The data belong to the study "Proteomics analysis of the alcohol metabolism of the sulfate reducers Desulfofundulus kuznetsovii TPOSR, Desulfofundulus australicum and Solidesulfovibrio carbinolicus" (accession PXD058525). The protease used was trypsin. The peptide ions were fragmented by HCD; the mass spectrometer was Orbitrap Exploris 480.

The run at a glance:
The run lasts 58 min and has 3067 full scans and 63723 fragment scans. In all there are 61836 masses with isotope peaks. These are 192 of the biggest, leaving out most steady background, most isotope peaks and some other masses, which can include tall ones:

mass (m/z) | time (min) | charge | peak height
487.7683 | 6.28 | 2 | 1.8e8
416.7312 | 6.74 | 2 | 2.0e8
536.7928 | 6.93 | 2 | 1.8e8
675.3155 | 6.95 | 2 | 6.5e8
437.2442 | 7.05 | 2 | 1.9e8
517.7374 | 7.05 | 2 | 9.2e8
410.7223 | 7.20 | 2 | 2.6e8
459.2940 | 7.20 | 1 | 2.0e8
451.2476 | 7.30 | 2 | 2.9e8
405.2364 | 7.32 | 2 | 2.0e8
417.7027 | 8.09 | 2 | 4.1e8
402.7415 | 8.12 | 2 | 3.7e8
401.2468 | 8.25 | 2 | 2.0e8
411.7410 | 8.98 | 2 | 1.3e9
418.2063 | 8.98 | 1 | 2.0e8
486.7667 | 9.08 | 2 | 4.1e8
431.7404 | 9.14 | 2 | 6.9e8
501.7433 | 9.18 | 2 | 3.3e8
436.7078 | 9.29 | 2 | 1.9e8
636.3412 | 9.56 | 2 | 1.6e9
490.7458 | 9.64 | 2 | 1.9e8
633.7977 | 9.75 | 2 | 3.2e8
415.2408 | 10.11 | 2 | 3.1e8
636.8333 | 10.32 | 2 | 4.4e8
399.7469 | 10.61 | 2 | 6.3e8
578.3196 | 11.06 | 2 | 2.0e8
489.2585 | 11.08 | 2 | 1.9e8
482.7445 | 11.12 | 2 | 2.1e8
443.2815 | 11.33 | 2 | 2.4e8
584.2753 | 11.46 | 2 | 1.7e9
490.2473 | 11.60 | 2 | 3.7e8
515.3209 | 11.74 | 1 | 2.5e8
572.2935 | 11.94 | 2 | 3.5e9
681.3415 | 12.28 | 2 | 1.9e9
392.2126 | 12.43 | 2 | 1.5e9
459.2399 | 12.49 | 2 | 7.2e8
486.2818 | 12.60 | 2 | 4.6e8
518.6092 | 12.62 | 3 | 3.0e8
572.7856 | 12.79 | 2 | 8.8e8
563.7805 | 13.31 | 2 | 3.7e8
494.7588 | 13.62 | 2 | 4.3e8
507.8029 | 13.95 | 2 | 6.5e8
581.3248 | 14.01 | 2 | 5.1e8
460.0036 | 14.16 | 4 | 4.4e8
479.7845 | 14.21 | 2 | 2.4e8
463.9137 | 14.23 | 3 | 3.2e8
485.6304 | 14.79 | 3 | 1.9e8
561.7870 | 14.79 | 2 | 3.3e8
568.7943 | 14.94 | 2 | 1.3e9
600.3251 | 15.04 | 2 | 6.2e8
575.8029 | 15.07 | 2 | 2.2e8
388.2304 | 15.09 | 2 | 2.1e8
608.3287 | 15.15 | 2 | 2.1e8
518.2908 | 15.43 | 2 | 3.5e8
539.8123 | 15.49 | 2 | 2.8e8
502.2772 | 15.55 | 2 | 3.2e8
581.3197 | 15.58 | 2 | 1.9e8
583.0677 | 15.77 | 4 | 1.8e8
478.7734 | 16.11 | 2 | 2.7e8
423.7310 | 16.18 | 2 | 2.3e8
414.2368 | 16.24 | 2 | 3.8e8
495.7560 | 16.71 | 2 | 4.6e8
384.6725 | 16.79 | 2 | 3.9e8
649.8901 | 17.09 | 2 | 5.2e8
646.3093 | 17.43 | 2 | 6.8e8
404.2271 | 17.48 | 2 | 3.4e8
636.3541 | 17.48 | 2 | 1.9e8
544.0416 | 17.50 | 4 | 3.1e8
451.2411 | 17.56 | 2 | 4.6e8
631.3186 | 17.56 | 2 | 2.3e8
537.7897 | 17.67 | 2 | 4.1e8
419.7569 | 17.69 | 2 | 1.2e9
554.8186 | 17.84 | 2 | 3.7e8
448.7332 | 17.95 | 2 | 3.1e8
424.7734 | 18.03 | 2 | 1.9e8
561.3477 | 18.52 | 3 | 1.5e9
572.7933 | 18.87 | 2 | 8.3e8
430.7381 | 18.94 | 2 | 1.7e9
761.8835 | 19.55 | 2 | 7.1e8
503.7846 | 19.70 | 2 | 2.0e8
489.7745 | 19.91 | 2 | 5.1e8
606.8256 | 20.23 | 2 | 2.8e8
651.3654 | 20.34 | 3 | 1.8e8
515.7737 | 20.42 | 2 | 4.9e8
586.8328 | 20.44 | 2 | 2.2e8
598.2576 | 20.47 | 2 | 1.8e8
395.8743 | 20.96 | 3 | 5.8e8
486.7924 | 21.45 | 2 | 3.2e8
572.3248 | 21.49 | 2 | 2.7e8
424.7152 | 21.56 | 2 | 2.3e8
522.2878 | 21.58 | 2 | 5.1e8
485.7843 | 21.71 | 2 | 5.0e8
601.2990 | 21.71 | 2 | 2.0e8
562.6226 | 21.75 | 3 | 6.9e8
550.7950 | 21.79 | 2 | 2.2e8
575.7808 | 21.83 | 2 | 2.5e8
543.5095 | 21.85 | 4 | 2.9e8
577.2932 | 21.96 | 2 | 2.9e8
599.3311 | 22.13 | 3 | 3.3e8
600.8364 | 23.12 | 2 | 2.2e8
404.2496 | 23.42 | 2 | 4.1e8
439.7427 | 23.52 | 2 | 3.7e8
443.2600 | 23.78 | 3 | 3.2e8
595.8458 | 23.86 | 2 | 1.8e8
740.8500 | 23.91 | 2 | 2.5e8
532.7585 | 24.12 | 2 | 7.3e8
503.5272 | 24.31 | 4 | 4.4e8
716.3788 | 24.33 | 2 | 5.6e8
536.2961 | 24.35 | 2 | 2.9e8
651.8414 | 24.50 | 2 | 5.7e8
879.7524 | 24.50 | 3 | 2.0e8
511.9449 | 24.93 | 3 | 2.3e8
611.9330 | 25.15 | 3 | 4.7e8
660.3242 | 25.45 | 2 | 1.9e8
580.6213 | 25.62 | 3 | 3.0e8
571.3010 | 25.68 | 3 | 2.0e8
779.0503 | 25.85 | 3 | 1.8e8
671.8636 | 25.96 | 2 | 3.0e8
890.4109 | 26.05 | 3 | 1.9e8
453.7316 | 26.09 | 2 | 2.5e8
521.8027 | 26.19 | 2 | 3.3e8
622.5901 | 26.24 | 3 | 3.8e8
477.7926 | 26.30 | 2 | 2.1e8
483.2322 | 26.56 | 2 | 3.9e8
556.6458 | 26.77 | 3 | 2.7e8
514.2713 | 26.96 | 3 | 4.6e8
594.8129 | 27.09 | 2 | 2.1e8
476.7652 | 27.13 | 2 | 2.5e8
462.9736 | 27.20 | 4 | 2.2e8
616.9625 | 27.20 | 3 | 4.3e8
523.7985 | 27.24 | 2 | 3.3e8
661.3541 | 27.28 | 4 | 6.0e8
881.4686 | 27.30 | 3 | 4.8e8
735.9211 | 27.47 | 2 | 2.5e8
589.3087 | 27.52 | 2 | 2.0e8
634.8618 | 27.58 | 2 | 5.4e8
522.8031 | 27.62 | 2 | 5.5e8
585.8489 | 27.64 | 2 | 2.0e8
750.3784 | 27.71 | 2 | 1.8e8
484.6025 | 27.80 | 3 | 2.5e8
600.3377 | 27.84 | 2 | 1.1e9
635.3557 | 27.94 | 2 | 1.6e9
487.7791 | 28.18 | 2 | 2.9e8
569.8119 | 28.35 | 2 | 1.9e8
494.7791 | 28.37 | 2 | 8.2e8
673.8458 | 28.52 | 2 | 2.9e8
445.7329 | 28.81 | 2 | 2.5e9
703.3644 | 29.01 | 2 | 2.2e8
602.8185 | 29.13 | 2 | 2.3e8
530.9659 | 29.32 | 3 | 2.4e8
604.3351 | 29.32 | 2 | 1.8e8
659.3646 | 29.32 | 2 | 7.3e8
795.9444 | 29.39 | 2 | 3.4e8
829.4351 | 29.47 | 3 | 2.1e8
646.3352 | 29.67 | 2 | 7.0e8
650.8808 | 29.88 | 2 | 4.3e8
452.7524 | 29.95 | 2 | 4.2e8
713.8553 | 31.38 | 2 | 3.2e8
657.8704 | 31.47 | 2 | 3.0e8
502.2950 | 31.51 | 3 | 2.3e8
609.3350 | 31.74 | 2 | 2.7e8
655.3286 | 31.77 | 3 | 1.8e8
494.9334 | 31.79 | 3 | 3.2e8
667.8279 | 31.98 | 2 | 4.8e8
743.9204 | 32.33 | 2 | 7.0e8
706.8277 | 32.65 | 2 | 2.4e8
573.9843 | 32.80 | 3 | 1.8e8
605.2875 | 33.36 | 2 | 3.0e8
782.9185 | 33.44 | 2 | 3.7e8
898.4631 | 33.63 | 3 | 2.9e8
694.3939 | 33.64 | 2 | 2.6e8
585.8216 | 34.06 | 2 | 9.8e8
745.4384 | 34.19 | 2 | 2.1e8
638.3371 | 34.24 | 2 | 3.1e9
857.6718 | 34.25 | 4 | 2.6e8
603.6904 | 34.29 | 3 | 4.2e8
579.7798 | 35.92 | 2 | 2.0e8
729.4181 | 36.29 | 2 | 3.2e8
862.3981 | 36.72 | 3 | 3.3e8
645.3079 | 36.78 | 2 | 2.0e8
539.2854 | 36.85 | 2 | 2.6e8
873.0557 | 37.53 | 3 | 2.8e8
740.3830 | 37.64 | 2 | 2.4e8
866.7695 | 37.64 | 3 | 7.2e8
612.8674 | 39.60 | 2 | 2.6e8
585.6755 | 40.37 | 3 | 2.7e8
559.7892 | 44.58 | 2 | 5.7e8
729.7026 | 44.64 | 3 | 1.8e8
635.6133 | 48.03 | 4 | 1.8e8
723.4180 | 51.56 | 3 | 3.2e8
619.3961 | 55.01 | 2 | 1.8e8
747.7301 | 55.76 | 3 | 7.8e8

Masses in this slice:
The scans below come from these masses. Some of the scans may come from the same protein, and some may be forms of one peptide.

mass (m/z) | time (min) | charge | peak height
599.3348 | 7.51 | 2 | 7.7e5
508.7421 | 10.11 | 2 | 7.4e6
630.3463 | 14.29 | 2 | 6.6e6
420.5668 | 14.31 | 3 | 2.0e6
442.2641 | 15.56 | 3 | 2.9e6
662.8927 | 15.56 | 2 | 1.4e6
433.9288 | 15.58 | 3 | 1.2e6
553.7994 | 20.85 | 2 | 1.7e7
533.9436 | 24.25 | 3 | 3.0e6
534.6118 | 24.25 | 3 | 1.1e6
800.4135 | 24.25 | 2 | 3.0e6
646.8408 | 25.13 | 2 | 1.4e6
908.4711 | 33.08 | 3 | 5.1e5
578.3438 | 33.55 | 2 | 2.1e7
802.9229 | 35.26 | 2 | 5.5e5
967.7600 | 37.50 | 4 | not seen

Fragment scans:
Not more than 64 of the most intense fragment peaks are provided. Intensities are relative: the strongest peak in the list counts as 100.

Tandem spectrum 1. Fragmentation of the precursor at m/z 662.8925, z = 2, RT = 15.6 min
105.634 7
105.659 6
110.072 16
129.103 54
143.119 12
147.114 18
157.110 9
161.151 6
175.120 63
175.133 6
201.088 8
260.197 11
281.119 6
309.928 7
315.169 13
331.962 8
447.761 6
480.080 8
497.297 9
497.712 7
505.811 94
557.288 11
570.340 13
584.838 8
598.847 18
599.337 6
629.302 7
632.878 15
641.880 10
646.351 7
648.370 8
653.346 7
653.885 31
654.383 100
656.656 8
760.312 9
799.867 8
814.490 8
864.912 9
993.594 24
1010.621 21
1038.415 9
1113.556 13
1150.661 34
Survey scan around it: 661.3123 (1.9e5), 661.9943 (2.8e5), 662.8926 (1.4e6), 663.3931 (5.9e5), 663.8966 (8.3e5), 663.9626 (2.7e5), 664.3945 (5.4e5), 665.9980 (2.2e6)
Peptide call: KGEPVAIGRLER
Conf.: 90%
Protein: Glutamate synthase (NADPH), homotetrameric (gltA, A0A4P6HJ32, Solidesulfovibrio carbinolicus)
Fragment annotation: 175.120 = y1; 814.490 = y7; 1010.621 = y9; 505.811 = y9 2+; 570.340 = y10 2+; 598.847 = y11 2+; 315.169 = b3; 1150.661 = b11; 157.110 = y1-H2O; 993.594 = y9-NH3; 497.297 = y9-NH3 2+; 653.885 = precursor-H2O 2+; 654.383 = precursor-NH3 2+

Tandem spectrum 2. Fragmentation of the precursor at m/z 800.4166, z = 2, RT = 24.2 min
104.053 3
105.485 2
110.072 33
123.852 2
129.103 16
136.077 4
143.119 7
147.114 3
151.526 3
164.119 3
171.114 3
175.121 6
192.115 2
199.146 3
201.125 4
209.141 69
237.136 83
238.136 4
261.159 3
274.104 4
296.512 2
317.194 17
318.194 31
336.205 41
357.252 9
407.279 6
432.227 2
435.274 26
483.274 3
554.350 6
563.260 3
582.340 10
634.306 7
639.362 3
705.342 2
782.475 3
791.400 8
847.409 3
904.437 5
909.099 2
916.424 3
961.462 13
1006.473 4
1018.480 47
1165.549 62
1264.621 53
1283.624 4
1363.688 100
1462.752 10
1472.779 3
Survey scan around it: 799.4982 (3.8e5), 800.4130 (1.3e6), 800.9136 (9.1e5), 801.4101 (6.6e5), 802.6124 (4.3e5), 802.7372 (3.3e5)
Peptide call: HVVVFGGGNVAMDAAR
Conf.: 99%
Protein: Glutamate synthase (NADPH), homotetrameric (gltA, A0A4P6HJ32, Solidesulfovibrio carbinolicus)
Fragment annotation: 175.121 = y1; 317.194 = y3; 432.227 = y4; 563.260 = y5; 634.306 = y6; 847.409 = y8; 904.437 = y9; 961.462 = y10; 1018.480 = y11; 1165.549 = y12; 1264.621 = y13; 1363.688 = y14; 1462.752 = y15; 237.136 = b2; 336.205 = b3; 435.274 = b4; 582.340 = b5; 639.362 = b6; 1283.624 = b13; 318.194 = b3-H2O; 209.141 = a2; 407.279 = a4; 554.350 = a5; 791.400 = precursor-H2O 2+; 143.119 = VA-CO internal; 171.114 = VA internal; 199.146 = VV internal; 104.053 = immonium M; 110.072 = immonium H

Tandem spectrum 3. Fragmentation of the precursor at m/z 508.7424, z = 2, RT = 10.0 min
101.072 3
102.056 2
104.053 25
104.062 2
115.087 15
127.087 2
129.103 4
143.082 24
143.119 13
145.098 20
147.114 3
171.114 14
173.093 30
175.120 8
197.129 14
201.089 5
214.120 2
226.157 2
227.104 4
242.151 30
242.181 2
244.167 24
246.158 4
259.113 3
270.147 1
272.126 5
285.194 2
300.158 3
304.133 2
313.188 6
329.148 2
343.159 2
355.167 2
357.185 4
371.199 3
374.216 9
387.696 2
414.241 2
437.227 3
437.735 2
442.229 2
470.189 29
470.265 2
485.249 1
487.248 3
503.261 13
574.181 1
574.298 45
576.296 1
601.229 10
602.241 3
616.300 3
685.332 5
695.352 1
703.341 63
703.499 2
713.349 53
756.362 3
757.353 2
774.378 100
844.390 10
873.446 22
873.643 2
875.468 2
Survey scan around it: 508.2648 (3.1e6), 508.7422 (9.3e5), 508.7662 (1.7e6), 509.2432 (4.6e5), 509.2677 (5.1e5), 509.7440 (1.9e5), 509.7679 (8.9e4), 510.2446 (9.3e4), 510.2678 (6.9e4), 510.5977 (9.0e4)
Peptide call: TAMPEQDPK
Conf.: 99%
Protein: Glutamate synthase (NADPH), homotetrameric (gltA, A0A4P6HJ32, Solidesulfovibrio carbinolicus)
Fragment annotation: 147.114 = y1; 244.167 = y2; 487.248 = y4; 616.300 = y5; 713.349 = y6; 844.390 = y7; 173.093 = b2; 304.133 = b3; 129.103 = y1-H2O; 226.157 = y2-H2O; 145.098 = a2; 470.189 = PEQD internal; 101.072 = immonium Q; 102.056 = immonium E; 104.053 = immonium M
Likely also present: AAVAEAEQAR [z=2] - 143.082 = b2; 175.120 = y1; 242.151 = b3; 246.158 = y2; 313.188 = b4; 374.216 = y3; 442.229 = b5; 503.261 = y4; 574.298 = y5; 703.341 = y6; 774.378 = y7; 873.446 = y8

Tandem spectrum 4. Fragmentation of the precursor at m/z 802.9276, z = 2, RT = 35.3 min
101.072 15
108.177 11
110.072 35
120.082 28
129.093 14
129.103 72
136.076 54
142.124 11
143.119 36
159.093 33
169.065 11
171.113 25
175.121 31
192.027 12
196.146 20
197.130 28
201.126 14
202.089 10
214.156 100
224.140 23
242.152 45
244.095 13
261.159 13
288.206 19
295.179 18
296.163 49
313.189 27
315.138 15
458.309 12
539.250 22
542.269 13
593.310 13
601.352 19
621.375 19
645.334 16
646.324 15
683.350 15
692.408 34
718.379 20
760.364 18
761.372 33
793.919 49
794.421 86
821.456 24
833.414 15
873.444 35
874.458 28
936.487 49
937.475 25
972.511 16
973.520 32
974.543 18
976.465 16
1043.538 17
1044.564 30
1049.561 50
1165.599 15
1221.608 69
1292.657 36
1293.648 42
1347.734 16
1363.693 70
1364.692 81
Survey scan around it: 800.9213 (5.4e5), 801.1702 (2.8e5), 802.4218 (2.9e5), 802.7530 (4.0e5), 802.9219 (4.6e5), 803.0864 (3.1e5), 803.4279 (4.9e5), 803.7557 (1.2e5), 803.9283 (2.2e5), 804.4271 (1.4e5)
Peptide call: QIAAGDLDEAYAVLR
Conf.: 99%
Protein: Glutamate synthase (NADPH), homotetrameric (gltA, A0A4P6HJ32, Solidesulfovibrio carbinolicus)
Fragment annotation: 175.121 = y1; 288.206 = y2; 458.309 = y4; 621.375 = y5; 692.408 = y6; 821.456 = y7; 936.487 = y8; 1049.561 = y9; 1221.608 = y11; 1292.657 = y12; 1363.693 = y13; 242.152 = b2; 313.189 = b3; 224.140 = b2-H2O; 295.179 = b3-H2O; 296.163 = b3-NH3; 539.250 = b6-NH3; 101.072 = a1; 214.156 = a2; 793.919 = precursor-H2O 2+; 794.421 = precursor-NH3 2+; 143.119 = AV-CO internal; 171.113 = AV internal; 244.095 = AGD internal; 136.076 = immonium Y; 1364.692 = y13 M+1
Likely also present: KRVDIASDYWQAVLDSTGQPR [z=3] - 645.334 = y6; 760.364 = y7; 873.444 = y8; 972.511 = y9

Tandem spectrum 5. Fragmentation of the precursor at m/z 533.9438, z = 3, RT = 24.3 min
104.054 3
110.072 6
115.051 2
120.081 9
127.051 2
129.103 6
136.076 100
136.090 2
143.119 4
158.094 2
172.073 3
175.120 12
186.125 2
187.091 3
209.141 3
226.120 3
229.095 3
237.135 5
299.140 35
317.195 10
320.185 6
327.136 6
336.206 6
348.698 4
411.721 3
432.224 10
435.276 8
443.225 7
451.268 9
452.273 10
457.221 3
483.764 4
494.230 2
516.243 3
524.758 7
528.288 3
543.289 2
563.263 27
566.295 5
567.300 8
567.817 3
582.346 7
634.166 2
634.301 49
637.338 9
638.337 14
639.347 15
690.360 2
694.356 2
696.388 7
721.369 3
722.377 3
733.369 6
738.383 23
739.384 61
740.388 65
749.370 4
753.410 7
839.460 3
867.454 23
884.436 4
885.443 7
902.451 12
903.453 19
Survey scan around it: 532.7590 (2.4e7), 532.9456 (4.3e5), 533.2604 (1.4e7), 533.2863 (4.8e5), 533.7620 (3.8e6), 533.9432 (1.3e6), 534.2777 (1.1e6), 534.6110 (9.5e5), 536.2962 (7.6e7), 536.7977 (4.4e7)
The same neutral mass as scan 2, at another charge and at about the same time. Recurring here: scan 2's b3, b4, b5, y1, y3, y4, y5 and y6.
Peptide call: HVVVFGGGNVAMDAAR
Conf.: 99%
Protein: Glutamate synthase (NADPH), homotetrameric (gltA, A0A4P6HJ32, Solidesulfovibrio carbinolicus)
Fragment annotation: 175.120 = y1; 317.195 = y3; 432.224 = y4; 563.263 = y5; 634.301 = y6; 733.369 = y7; 237.135 = b2; 336.206 = b3; 435.276 = b4; 582.346 = b5; 320.185 = b6 2+; 696.388 = b7; 348.698 = b7 2+; 753.410 = b8; 867.454 = b9; 483.764 = b10 2+; 158.094 = y1-NH3; 209.141 = a2; 839.460 = a9; 172.073 = GGG internal; 229.095 = GGN internal; 104.054 = immonium M; 110.072 = immonium H; 120.081 = immonium F
Likely also present: YYTADYLR [z=2] - 327.136 = b2; 451.268 = y3; 566.295 = y4; 637.338 = y5; 738.383 = y6

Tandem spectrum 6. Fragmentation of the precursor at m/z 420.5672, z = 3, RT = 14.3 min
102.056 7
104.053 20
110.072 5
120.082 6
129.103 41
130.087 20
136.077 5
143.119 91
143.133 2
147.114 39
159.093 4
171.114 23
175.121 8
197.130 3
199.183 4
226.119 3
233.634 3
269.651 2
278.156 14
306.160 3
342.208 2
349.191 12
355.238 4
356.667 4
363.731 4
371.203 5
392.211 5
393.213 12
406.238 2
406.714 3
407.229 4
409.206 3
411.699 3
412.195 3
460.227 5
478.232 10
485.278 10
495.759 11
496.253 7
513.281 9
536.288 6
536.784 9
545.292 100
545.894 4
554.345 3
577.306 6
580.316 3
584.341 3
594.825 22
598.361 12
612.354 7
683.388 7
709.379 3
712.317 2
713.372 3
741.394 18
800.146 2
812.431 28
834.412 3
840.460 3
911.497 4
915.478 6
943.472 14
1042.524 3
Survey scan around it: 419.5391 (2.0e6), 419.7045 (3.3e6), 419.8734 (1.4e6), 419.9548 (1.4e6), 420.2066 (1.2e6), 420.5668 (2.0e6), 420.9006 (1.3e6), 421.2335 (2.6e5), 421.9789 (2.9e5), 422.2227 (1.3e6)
Peptide call: AVVRQEVEAMK
Conf.: 99%
Protein: Glutamate synthase (NADPH), homotetrameric (gltA, A0A4P6HJ32, Solidesulfovibrio carbinolicus)
Fragment annotation: 147.114 = y1; 278.156 = y2; 349.191 = y3; 478.232 = y4; 577.306 = y5; 834.412 = y7; 495.759 = y8 2+; 545.292 = y9 2+; 594.825 = y10 2+; 171.114 = b2; 554.345 = b5; 683.388 = b6; 911.497 = b8; 129.103 = y1-H2O; 130.087 = y1-NH3; 460.227 = y4-H2O; 536.288 = y9-H2O 2+; 536.784 = y9-NH3 2+; 143.119 = a2; 513.281 = VRQE internal; 102.056 = immonium E; 104.053 = immonium M

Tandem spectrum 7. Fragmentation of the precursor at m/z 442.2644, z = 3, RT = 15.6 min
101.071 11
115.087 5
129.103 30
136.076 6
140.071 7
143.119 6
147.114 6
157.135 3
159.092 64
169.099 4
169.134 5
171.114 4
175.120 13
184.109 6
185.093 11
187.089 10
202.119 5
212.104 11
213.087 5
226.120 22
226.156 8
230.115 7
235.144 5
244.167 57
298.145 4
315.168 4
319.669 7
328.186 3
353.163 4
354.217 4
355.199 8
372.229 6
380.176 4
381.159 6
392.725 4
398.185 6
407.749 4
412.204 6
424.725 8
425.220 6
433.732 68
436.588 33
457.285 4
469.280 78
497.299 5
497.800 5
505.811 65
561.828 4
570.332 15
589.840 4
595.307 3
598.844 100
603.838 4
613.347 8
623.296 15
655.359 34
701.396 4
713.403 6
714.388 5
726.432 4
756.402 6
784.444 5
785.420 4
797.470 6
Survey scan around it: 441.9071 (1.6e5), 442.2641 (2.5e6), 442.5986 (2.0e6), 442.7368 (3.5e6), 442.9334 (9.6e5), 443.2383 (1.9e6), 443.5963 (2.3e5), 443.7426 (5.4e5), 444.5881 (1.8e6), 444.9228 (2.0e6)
The same neutral mass as scan 1, at another charge and at about the same time. Shared peaks include that scan's b3, y1, y9 2+, y10 2+ and y11 2+.
Peptide call: KGEPVAIGRLER
Conf.: 99%
Protein: Glutamate synthase (NADPH), homotetrameric (gltA, A0A4P6HJ32, Solidesulfovibrio carbinolicus)
Fragment annotation: 175.120 = y1; 372.229 = y6 2+; 407.749 = y7 2+; 457.285 = y8 2+; 505.811 = y9 2+; 570.332 = y10 2+; 598.844 = y11 2+; 315.168 = b3; 613.347 = y5-NH3; 726.432 = y6-NH3; 797.470 = y7-NH3; 497.299 = y9-NH3 2+; 589.840 = y11-H2O 2+; 169.099 = b2-NH3; 298.145 = b3-NH3; 436.588 = precursor-NH3 3+; 497.800 = y9-NH3 2+ M+1

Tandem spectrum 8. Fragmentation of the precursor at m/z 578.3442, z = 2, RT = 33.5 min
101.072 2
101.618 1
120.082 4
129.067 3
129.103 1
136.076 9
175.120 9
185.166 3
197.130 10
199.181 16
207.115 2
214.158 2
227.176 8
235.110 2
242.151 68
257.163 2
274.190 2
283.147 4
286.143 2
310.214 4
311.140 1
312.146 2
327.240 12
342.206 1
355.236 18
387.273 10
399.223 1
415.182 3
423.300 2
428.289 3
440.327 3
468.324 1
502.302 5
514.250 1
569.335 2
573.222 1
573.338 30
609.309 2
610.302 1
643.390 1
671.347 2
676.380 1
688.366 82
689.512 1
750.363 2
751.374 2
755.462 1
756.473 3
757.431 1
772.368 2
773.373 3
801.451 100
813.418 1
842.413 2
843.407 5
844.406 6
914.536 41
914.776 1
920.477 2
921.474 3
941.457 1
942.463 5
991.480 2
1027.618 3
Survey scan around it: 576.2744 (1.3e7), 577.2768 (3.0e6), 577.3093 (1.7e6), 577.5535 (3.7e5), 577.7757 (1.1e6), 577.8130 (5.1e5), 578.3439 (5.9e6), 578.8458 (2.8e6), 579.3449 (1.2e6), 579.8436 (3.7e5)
Peptide call: GALLIDADLVR
Conf.: 99%
Protein: Pyruvate ferredoxin oxidoreductase (C3Y92_08665, A0A4P6HVD0, Solidesulfovibrio carbinolicus)
Fragment annotation: 175.120 = y1; 274.190 = y2; 387.273 = y3; 502.302 = y4; 573.338 = y5; 688.366 = y6; 801.451 = y7; 914.536 = y8; 1027.618 = y9; 129.067 = b2; 242.151 = b3; 355.236 = b4; 468.324 = b5; 257.163 = y2-NH3; 101.072 = a2; 214.158 = a3; 327.240 = a4; 440.327 = a5; 569.335 = precursor-H2O 2+; 199.181 = LL-CO internal; 227.176 = LL internal; 342.206 = LID internal; 399.223 = ADLV internal; 415.182 = IDAD internal

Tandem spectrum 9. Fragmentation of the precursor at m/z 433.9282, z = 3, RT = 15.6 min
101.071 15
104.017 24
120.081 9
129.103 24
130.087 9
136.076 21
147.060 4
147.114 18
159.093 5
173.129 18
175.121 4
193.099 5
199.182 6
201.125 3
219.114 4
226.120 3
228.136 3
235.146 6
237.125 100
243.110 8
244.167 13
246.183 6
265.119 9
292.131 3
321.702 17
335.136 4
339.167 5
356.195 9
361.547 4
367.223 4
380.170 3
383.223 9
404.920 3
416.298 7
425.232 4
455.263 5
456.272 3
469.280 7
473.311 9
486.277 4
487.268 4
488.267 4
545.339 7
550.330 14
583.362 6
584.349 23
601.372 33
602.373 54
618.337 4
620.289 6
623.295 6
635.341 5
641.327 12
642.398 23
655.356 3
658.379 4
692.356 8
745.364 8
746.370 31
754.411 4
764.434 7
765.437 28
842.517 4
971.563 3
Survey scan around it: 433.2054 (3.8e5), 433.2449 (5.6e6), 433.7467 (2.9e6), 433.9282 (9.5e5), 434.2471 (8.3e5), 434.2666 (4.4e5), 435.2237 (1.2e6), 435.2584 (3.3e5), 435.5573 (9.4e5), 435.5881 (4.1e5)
Peptide call: SLKESLPEKIR
Conf.: 99%
Protein: Pyruvate ferredoxin oxidoreductase (C3Y92_08665, A0A4P6HVD0, Solidesulfovibrio carbinolicus)
Fragment annotation: 175.121 = y1; 416.298 = y3; 545.339 = y4; 642.398 = y5; 321.702 = y5 2+; 842.517 = y7; 971.563 = y8; 486.277 = y8 2+; 550.330 = y9 2+; 367.223 = y9 3+; 404.920 = y10 3+; 201.125 = b2; 658.379 = b6; 173.129 = a2

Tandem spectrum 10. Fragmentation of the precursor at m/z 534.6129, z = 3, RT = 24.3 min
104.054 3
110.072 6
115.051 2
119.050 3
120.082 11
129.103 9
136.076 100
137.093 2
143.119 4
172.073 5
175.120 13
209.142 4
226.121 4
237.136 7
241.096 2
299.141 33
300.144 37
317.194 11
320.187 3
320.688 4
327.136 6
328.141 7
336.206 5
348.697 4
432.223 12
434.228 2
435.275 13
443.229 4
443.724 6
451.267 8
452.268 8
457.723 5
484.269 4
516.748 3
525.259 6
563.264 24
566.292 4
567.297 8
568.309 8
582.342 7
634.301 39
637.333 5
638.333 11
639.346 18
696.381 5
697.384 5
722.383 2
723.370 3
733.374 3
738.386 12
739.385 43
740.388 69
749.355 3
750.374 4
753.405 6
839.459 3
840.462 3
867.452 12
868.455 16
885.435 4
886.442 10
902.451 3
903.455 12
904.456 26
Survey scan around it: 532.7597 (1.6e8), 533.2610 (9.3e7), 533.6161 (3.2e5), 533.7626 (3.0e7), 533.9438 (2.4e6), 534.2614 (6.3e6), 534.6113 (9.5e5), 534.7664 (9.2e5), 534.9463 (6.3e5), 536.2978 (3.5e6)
Peptide call: HVVVFGGGNVAMDAAR picked at isotope +2
Conf.: 99%
Protein: Glutamate synthase (NADPH), homotetrameric (gltA, A0A4P6HJ32, Solidesulfovibrio carbinolicus)
Fragment annotation: 175.120 = y1; 317.194 = y3; 432.223 = y4; 563.264 = y5; 634.301 = y6; 733.374 = y7; 237.136 = b2; 336.206 = b3; 435.275 = b4; 582.342 = b5; 320.187 = b6 2+; 696.381 = b7; 348.697 = b7 2+; 753.405 = b8; 867.452 = b9; 434.228 = b9 2+; 723.370 = y15-NH3 2+; 209.142 = a2; 839.459 = a9; 172.073 = GGG internal; 104.054 = immonium M; 110.072 = immonium H; 120.082 = immonium F; 320.688 = b6 2+ M+1; 697.384 = b7 M+1; 840.462 = a9 M+1; 868.455 = b9 M+1

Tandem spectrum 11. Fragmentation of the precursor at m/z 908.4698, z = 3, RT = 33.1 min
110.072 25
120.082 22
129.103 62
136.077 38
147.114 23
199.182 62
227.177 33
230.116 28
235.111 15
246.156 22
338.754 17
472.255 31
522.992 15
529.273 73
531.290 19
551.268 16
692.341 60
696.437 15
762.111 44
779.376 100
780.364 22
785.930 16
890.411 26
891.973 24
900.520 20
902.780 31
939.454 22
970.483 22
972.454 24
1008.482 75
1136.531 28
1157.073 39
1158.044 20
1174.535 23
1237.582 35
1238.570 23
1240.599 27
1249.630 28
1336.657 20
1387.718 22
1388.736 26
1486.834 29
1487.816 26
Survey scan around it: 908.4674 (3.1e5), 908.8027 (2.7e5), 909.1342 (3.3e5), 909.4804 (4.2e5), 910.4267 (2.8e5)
Peptide call: LLGQALAIGHSYYVTQTQSYGPEAR
Conf.: 90%
Protein: Pyruvate ferredoxin oxidoreductase (C3Y92_08665, A0A4P6HVD0, Solidesulfovibrio carbinolicus)
Fragment annotation: 246.156 = y2; 472.255 = y4; 529.273 = y5; 692.341 = y6; 779.376 = y7; 1008.482 = y9; 1136.531 = y10; 1237.582 = y11; 1336.657 = y12; 972.454 = y17 2+; 227.177 = b2; 1387.718 = b13; 1486.834 = b14; 890.411 = y8-NH3; 1240.599 = y23-NH3 2+; 785.930 = b15-NH3 2+; 199.182 = a2; 902.780 = precursor-NH3 3+; 230.116 = TQ internal; 110.072 = immonium H; 136.077 = immonium Y

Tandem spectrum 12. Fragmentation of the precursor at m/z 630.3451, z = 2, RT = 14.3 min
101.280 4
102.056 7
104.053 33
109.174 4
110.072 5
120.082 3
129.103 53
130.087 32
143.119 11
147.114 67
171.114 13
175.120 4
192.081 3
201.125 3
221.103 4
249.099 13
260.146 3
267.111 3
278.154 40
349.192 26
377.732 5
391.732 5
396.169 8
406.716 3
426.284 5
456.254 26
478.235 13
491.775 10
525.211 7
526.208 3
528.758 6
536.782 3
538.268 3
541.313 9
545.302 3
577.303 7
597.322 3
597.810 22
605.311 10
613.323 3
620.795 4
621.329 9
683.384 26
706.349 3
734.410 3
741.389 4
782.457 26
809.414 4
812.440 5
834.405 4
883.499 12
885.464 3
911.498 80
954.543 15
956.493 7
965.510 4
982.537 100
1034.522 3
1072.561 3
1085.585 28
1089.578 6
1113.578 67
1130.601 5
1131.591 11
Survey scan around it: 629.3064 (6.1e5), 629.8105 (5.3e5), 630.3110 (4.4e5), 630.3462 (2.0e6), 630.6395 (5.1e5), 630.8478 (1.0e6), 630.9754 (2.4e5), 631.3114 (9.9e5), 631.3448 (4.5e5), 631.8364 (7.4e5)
Same neutral mass as scan 6, at another charge and at about the same time. The peaks in common include scan 6's b6, b8, y1, y2, y3, y4, y5 and y7.
Peptide call: AVVRQEVEAMK
Conf.: 99%
Protein: Glutamate synthase (NADPH), homotetrameric (gltA, A0A4P6HJ32, Solidesulfovibrio carbinolicus)
Fragment annotation: 147.114 = y1; 278.154 = y2; 349.192 = y3; 478.235 = y4; 577.303 = y5; 706.349 = y6; 834.405 = y7; 1089.578 = y9; 171.114 = b2; 426.284 = b4; 683.384 = b6; 782.457 = b7; 391.732 = b7 2+; 911.498 = b8; 456.254 = b8 2+; 982.537 = b9; 491.775 = b9 2+; 1113.578 = b10; 129.103 = y1-H2O; 130.087 = y1-NH3; 260.146 = y2-H2O; 1072.561 = y9-NH3; 536.782 = y9-NH3 2+; 965.510 = b9-NH3; 143.119 = a2; 883.499 = a8; 954.543 = a9; 1085.585 = a10; 102.056 = immonium E; 104.053 = immonium M

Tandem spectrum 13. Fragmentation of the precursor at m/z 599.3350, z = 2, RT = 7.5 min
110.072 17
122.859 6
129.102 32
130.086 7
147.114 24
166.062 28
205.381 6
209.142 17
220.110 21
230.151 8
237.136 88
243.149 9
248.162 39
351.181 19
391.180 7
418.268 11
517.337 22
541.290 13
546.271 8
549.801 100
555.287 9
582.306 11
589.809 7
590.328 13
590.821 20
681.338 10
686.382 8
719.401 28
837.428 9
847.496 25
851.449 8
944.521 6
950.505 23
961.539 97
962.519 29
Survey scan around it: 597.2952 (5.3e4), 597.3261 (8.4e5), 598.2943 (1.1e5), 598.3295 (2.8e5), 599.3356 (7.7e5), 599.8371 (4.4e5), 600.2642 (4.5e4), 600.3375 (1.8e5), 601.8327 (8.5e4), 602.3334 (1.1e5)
Peptide call: VHNKSDVGITK
Conf.: 99%
Protein: Uncharacterized protein (C3Y92_17130, A0A4P6HNP7, Solidesulfovibrio carbinolicus)
Fragment annotation: 147.114 = y1; 248.162 = y2; 418.268 = y4; 517.337 = y5; 719.401 = y7; 847.496 = y8; 961.539 = y9; 549.801 = y10 2+; 237.136 = b2; 351.181 = b3; 681.338 = b6; 837.428 = b8; 950.505 = b9; 129.102 = y1-H2O; 130.086 = y1-NH3; 230.151 = y2-H2O; 944.521 = y9-NH3; 541.290 = y10-NH3 2+; 209.142 = a2; 590.328 = precursor-H2O 2+; 590.821 = precursor-NH3 2+; 243.149 = NK internal; 110.072 = immonium H

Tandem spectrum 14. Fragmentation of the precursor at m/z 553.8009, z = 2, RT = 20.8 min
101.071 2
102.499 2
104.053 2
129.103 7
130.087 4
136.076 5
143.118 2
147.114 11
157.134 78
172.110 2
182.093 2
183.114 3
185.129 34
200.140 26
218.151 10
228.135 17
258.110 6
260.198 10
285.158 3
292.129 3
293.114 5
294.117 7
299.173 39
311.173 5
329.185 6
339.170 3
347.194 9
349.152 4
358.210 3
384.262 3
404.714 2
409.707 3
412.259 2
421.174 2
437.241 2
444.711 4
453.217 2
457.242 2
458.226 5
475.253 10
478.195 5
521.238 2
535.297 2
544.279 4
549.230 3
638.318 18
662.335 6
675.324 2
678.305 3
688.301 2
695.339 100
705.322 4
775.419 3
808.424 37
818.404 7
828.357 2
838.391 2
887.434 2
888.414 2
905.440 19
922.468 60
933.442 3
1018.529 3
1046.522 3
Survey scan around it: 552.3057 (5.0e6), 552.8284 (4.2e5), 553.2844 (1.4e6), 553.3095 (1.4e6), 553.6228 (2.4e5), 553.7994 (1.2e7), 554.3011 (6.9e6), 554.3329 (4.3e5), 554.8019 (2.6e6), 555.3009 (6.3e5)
Peptide call: ALNLGYQEAK
Conf.: 99%
Protein: Pyruvate ferredoxin oxidoreductase (C3Y92_08665, A0A4P6HVD0, Solidesulfovibrio carbinolicus)
Fragment annotation: 147.114 = y1; 218.151 = y2; 347.194 = y3; 475.253 = y4; 638.318 = y5; 695.339 = y6; 808.424 = y7; 404.714 = y7 2+; 922.468 = y8; 185.129 = b2; 299.173 = b3; 412.259 = b4; 129.103 = y1-H2O; 130.087 = y1-NH3; 200.140 = y2-H2O; 329.185 = y3-H2O; 457.242 = y4-H2O; 458.226 = y4-NH3; 339.170 = y6-H2O 2+; 905.440 = y8-NH3; 1018.529 = y9-NH3; 157.134 = a2; 384.262 = a4; 228.135 = LN internal; 258.110 = QE internal; 285.158 = NLG internal; 292.129 = YQ internal; 349.152 = GYQ internal; 421.174 = YQE internal; 478.195 = GYQE internal; 101.071 = immonium Q; 136.076 = immonium Y

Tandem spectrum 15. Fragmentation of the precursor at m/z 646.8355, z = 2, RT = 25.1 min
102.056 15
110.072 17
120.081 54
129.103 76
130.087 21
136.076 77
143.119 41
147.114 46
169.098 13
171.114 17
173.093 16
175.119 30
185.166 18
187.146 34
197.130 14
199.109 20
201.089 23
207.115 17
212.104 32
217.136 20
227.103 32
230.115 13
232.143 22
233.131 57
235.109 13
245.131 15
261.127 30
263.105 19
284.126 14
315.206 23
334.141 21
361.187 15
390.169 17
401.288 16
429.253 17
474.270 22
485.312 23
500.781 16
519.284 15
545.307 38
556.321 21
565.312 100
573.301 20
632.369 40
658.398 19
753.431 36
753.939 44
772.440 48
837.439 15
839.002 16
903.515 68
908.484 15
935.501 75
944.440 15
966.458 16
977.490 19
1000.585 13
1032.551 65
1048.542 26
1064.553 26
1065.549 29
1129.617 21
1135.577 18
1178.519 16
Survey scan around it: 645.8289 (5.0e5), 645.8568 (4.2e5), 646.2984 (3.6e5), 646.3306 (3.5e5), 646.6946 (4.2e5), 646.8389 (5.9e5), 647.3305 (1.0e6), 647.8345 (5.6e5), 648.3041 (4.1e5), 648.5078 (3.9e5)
Peptide call: FPATDTPTFPAK
Conf.: 85%
Protein: Glutamate synthase (NADPH), homotetrameric (gltA, A0A4P6HJ32, Solidesulfovibrio carbinolicus)
Fragment annotation: 147.114 = y1; 315.206 = y3; 1048.542 = y10; 573.301 = y11 2+; 245.131 = b2; 129.103 = y1-H2O; 130.087 = y1-NH3; 217.136 = a2; 120.081 = immonium F
Likely also present: GTAEYNLALGER [z=2] - 175.119 = y1; 230.115 = b3; 361.187 = y3; 474.270 = y4; 545.307 = y5; 658.398 = y6; 772.440 = y7; 935.501 = y8; 1064.553 = y9

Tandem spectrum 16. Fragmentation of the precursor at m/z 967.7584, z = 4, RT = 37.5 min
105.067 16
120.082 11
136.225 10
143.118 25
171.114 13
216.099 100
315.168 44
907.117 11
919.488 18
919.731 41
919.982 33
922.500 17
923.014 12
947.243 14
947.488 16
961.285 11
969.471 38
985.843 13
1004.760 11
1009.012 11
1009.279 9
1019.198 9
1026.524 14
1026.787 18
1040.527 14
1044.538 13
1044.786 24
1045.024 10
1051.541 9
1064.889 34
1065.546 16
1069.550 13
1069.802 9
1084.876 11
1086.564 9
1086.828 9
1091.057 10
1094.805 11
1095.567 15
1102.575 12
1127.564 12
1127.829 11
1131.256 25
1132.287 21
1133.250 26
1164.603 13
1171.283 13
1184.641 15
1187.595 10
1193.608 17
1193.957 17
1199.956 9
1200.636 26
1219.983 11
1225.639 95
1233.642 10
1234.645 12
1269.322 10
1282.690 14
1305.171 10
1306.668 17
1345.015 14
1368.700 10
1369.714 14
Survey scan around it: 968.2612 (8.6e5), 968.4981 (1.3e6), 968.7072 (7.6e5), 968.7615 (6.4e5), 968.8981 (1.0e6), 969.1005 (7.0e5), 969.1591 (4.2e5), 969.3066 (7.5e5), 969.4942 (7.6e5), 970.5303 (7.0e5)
Peptide call: no reliable match

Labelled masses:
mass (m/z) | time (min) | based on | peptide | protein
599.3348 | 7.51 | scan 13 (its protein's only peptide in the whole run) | VHNKSDVGITK | Uncharacterized protein (A0A4P6HNP7) (rests on one peptide)
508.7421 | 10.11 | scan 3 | TAMPEQDPK | gltA
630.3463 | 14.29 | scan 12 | AVVRQEVEAMK | gltA
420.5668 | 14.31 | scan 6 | AVVRQEVEAMK | gltA
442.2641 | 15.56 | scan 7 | KGEPVAIGRLER | gltA
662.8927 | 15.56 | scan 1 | KGEPVAIGRLER | gltA
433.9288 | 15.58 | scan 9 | SLKESLPEKIR | Pyruvate ferredoxin oxidoreductase (A0A4P6HVD0)
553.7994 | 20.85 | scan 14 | ALNLGYQEAK | Pyruvate ferredoxin oxidoreductase (A0A4P6HVD0)
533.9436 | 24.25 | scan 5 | HVVVFGGGNVAMDAAR | gltA
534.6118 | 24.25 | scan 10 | HVVVFGGGNVAMDAAR picked at isotope +2 | gltA
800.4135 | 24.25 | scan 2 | HVVVFGGGNVAMDAAR | gltA
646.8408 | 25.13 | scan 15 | FPATDTPTFPAK | gltA
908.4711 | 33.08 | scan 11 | LLGQALAIGHSYYVTQTQSYGPEAR | Pyruvate ferredoxin oxidoreductase (A0A4P6HVD0)
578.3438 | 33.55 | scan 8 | GALLIDADLVR | Pyruvate ferredoxin oxidoreductase (A0A4P6HVD0)
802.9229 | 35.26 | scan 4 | QIAAGDLDEAYAVLR | gltA
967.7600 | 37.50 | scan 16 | unknown | -

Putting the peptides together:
- Scans 1, 2, 3, 4, 5, 6, 7, 10, 12 and 15: 6 peptides of Glutamate synthase (NADPH), homotetrameric (gltA, A0A4P6HJ32, Solidesulfovibrio carbinolicus). These scans cover residues 15-23, 72-86, 114-125, 203-213 and 282-309 of its 492 residues.
- Scans 8, 9, 11 and 14: 4 peptides of Pyruvate ferredoxin oxidoreductase (C3Y92_08665, A0A4P6HVD0, Solidesulfovibrio carbinolicus). These scans cover residues 22-46, 91-101, 150-160 and 166-175 of its 207 residues.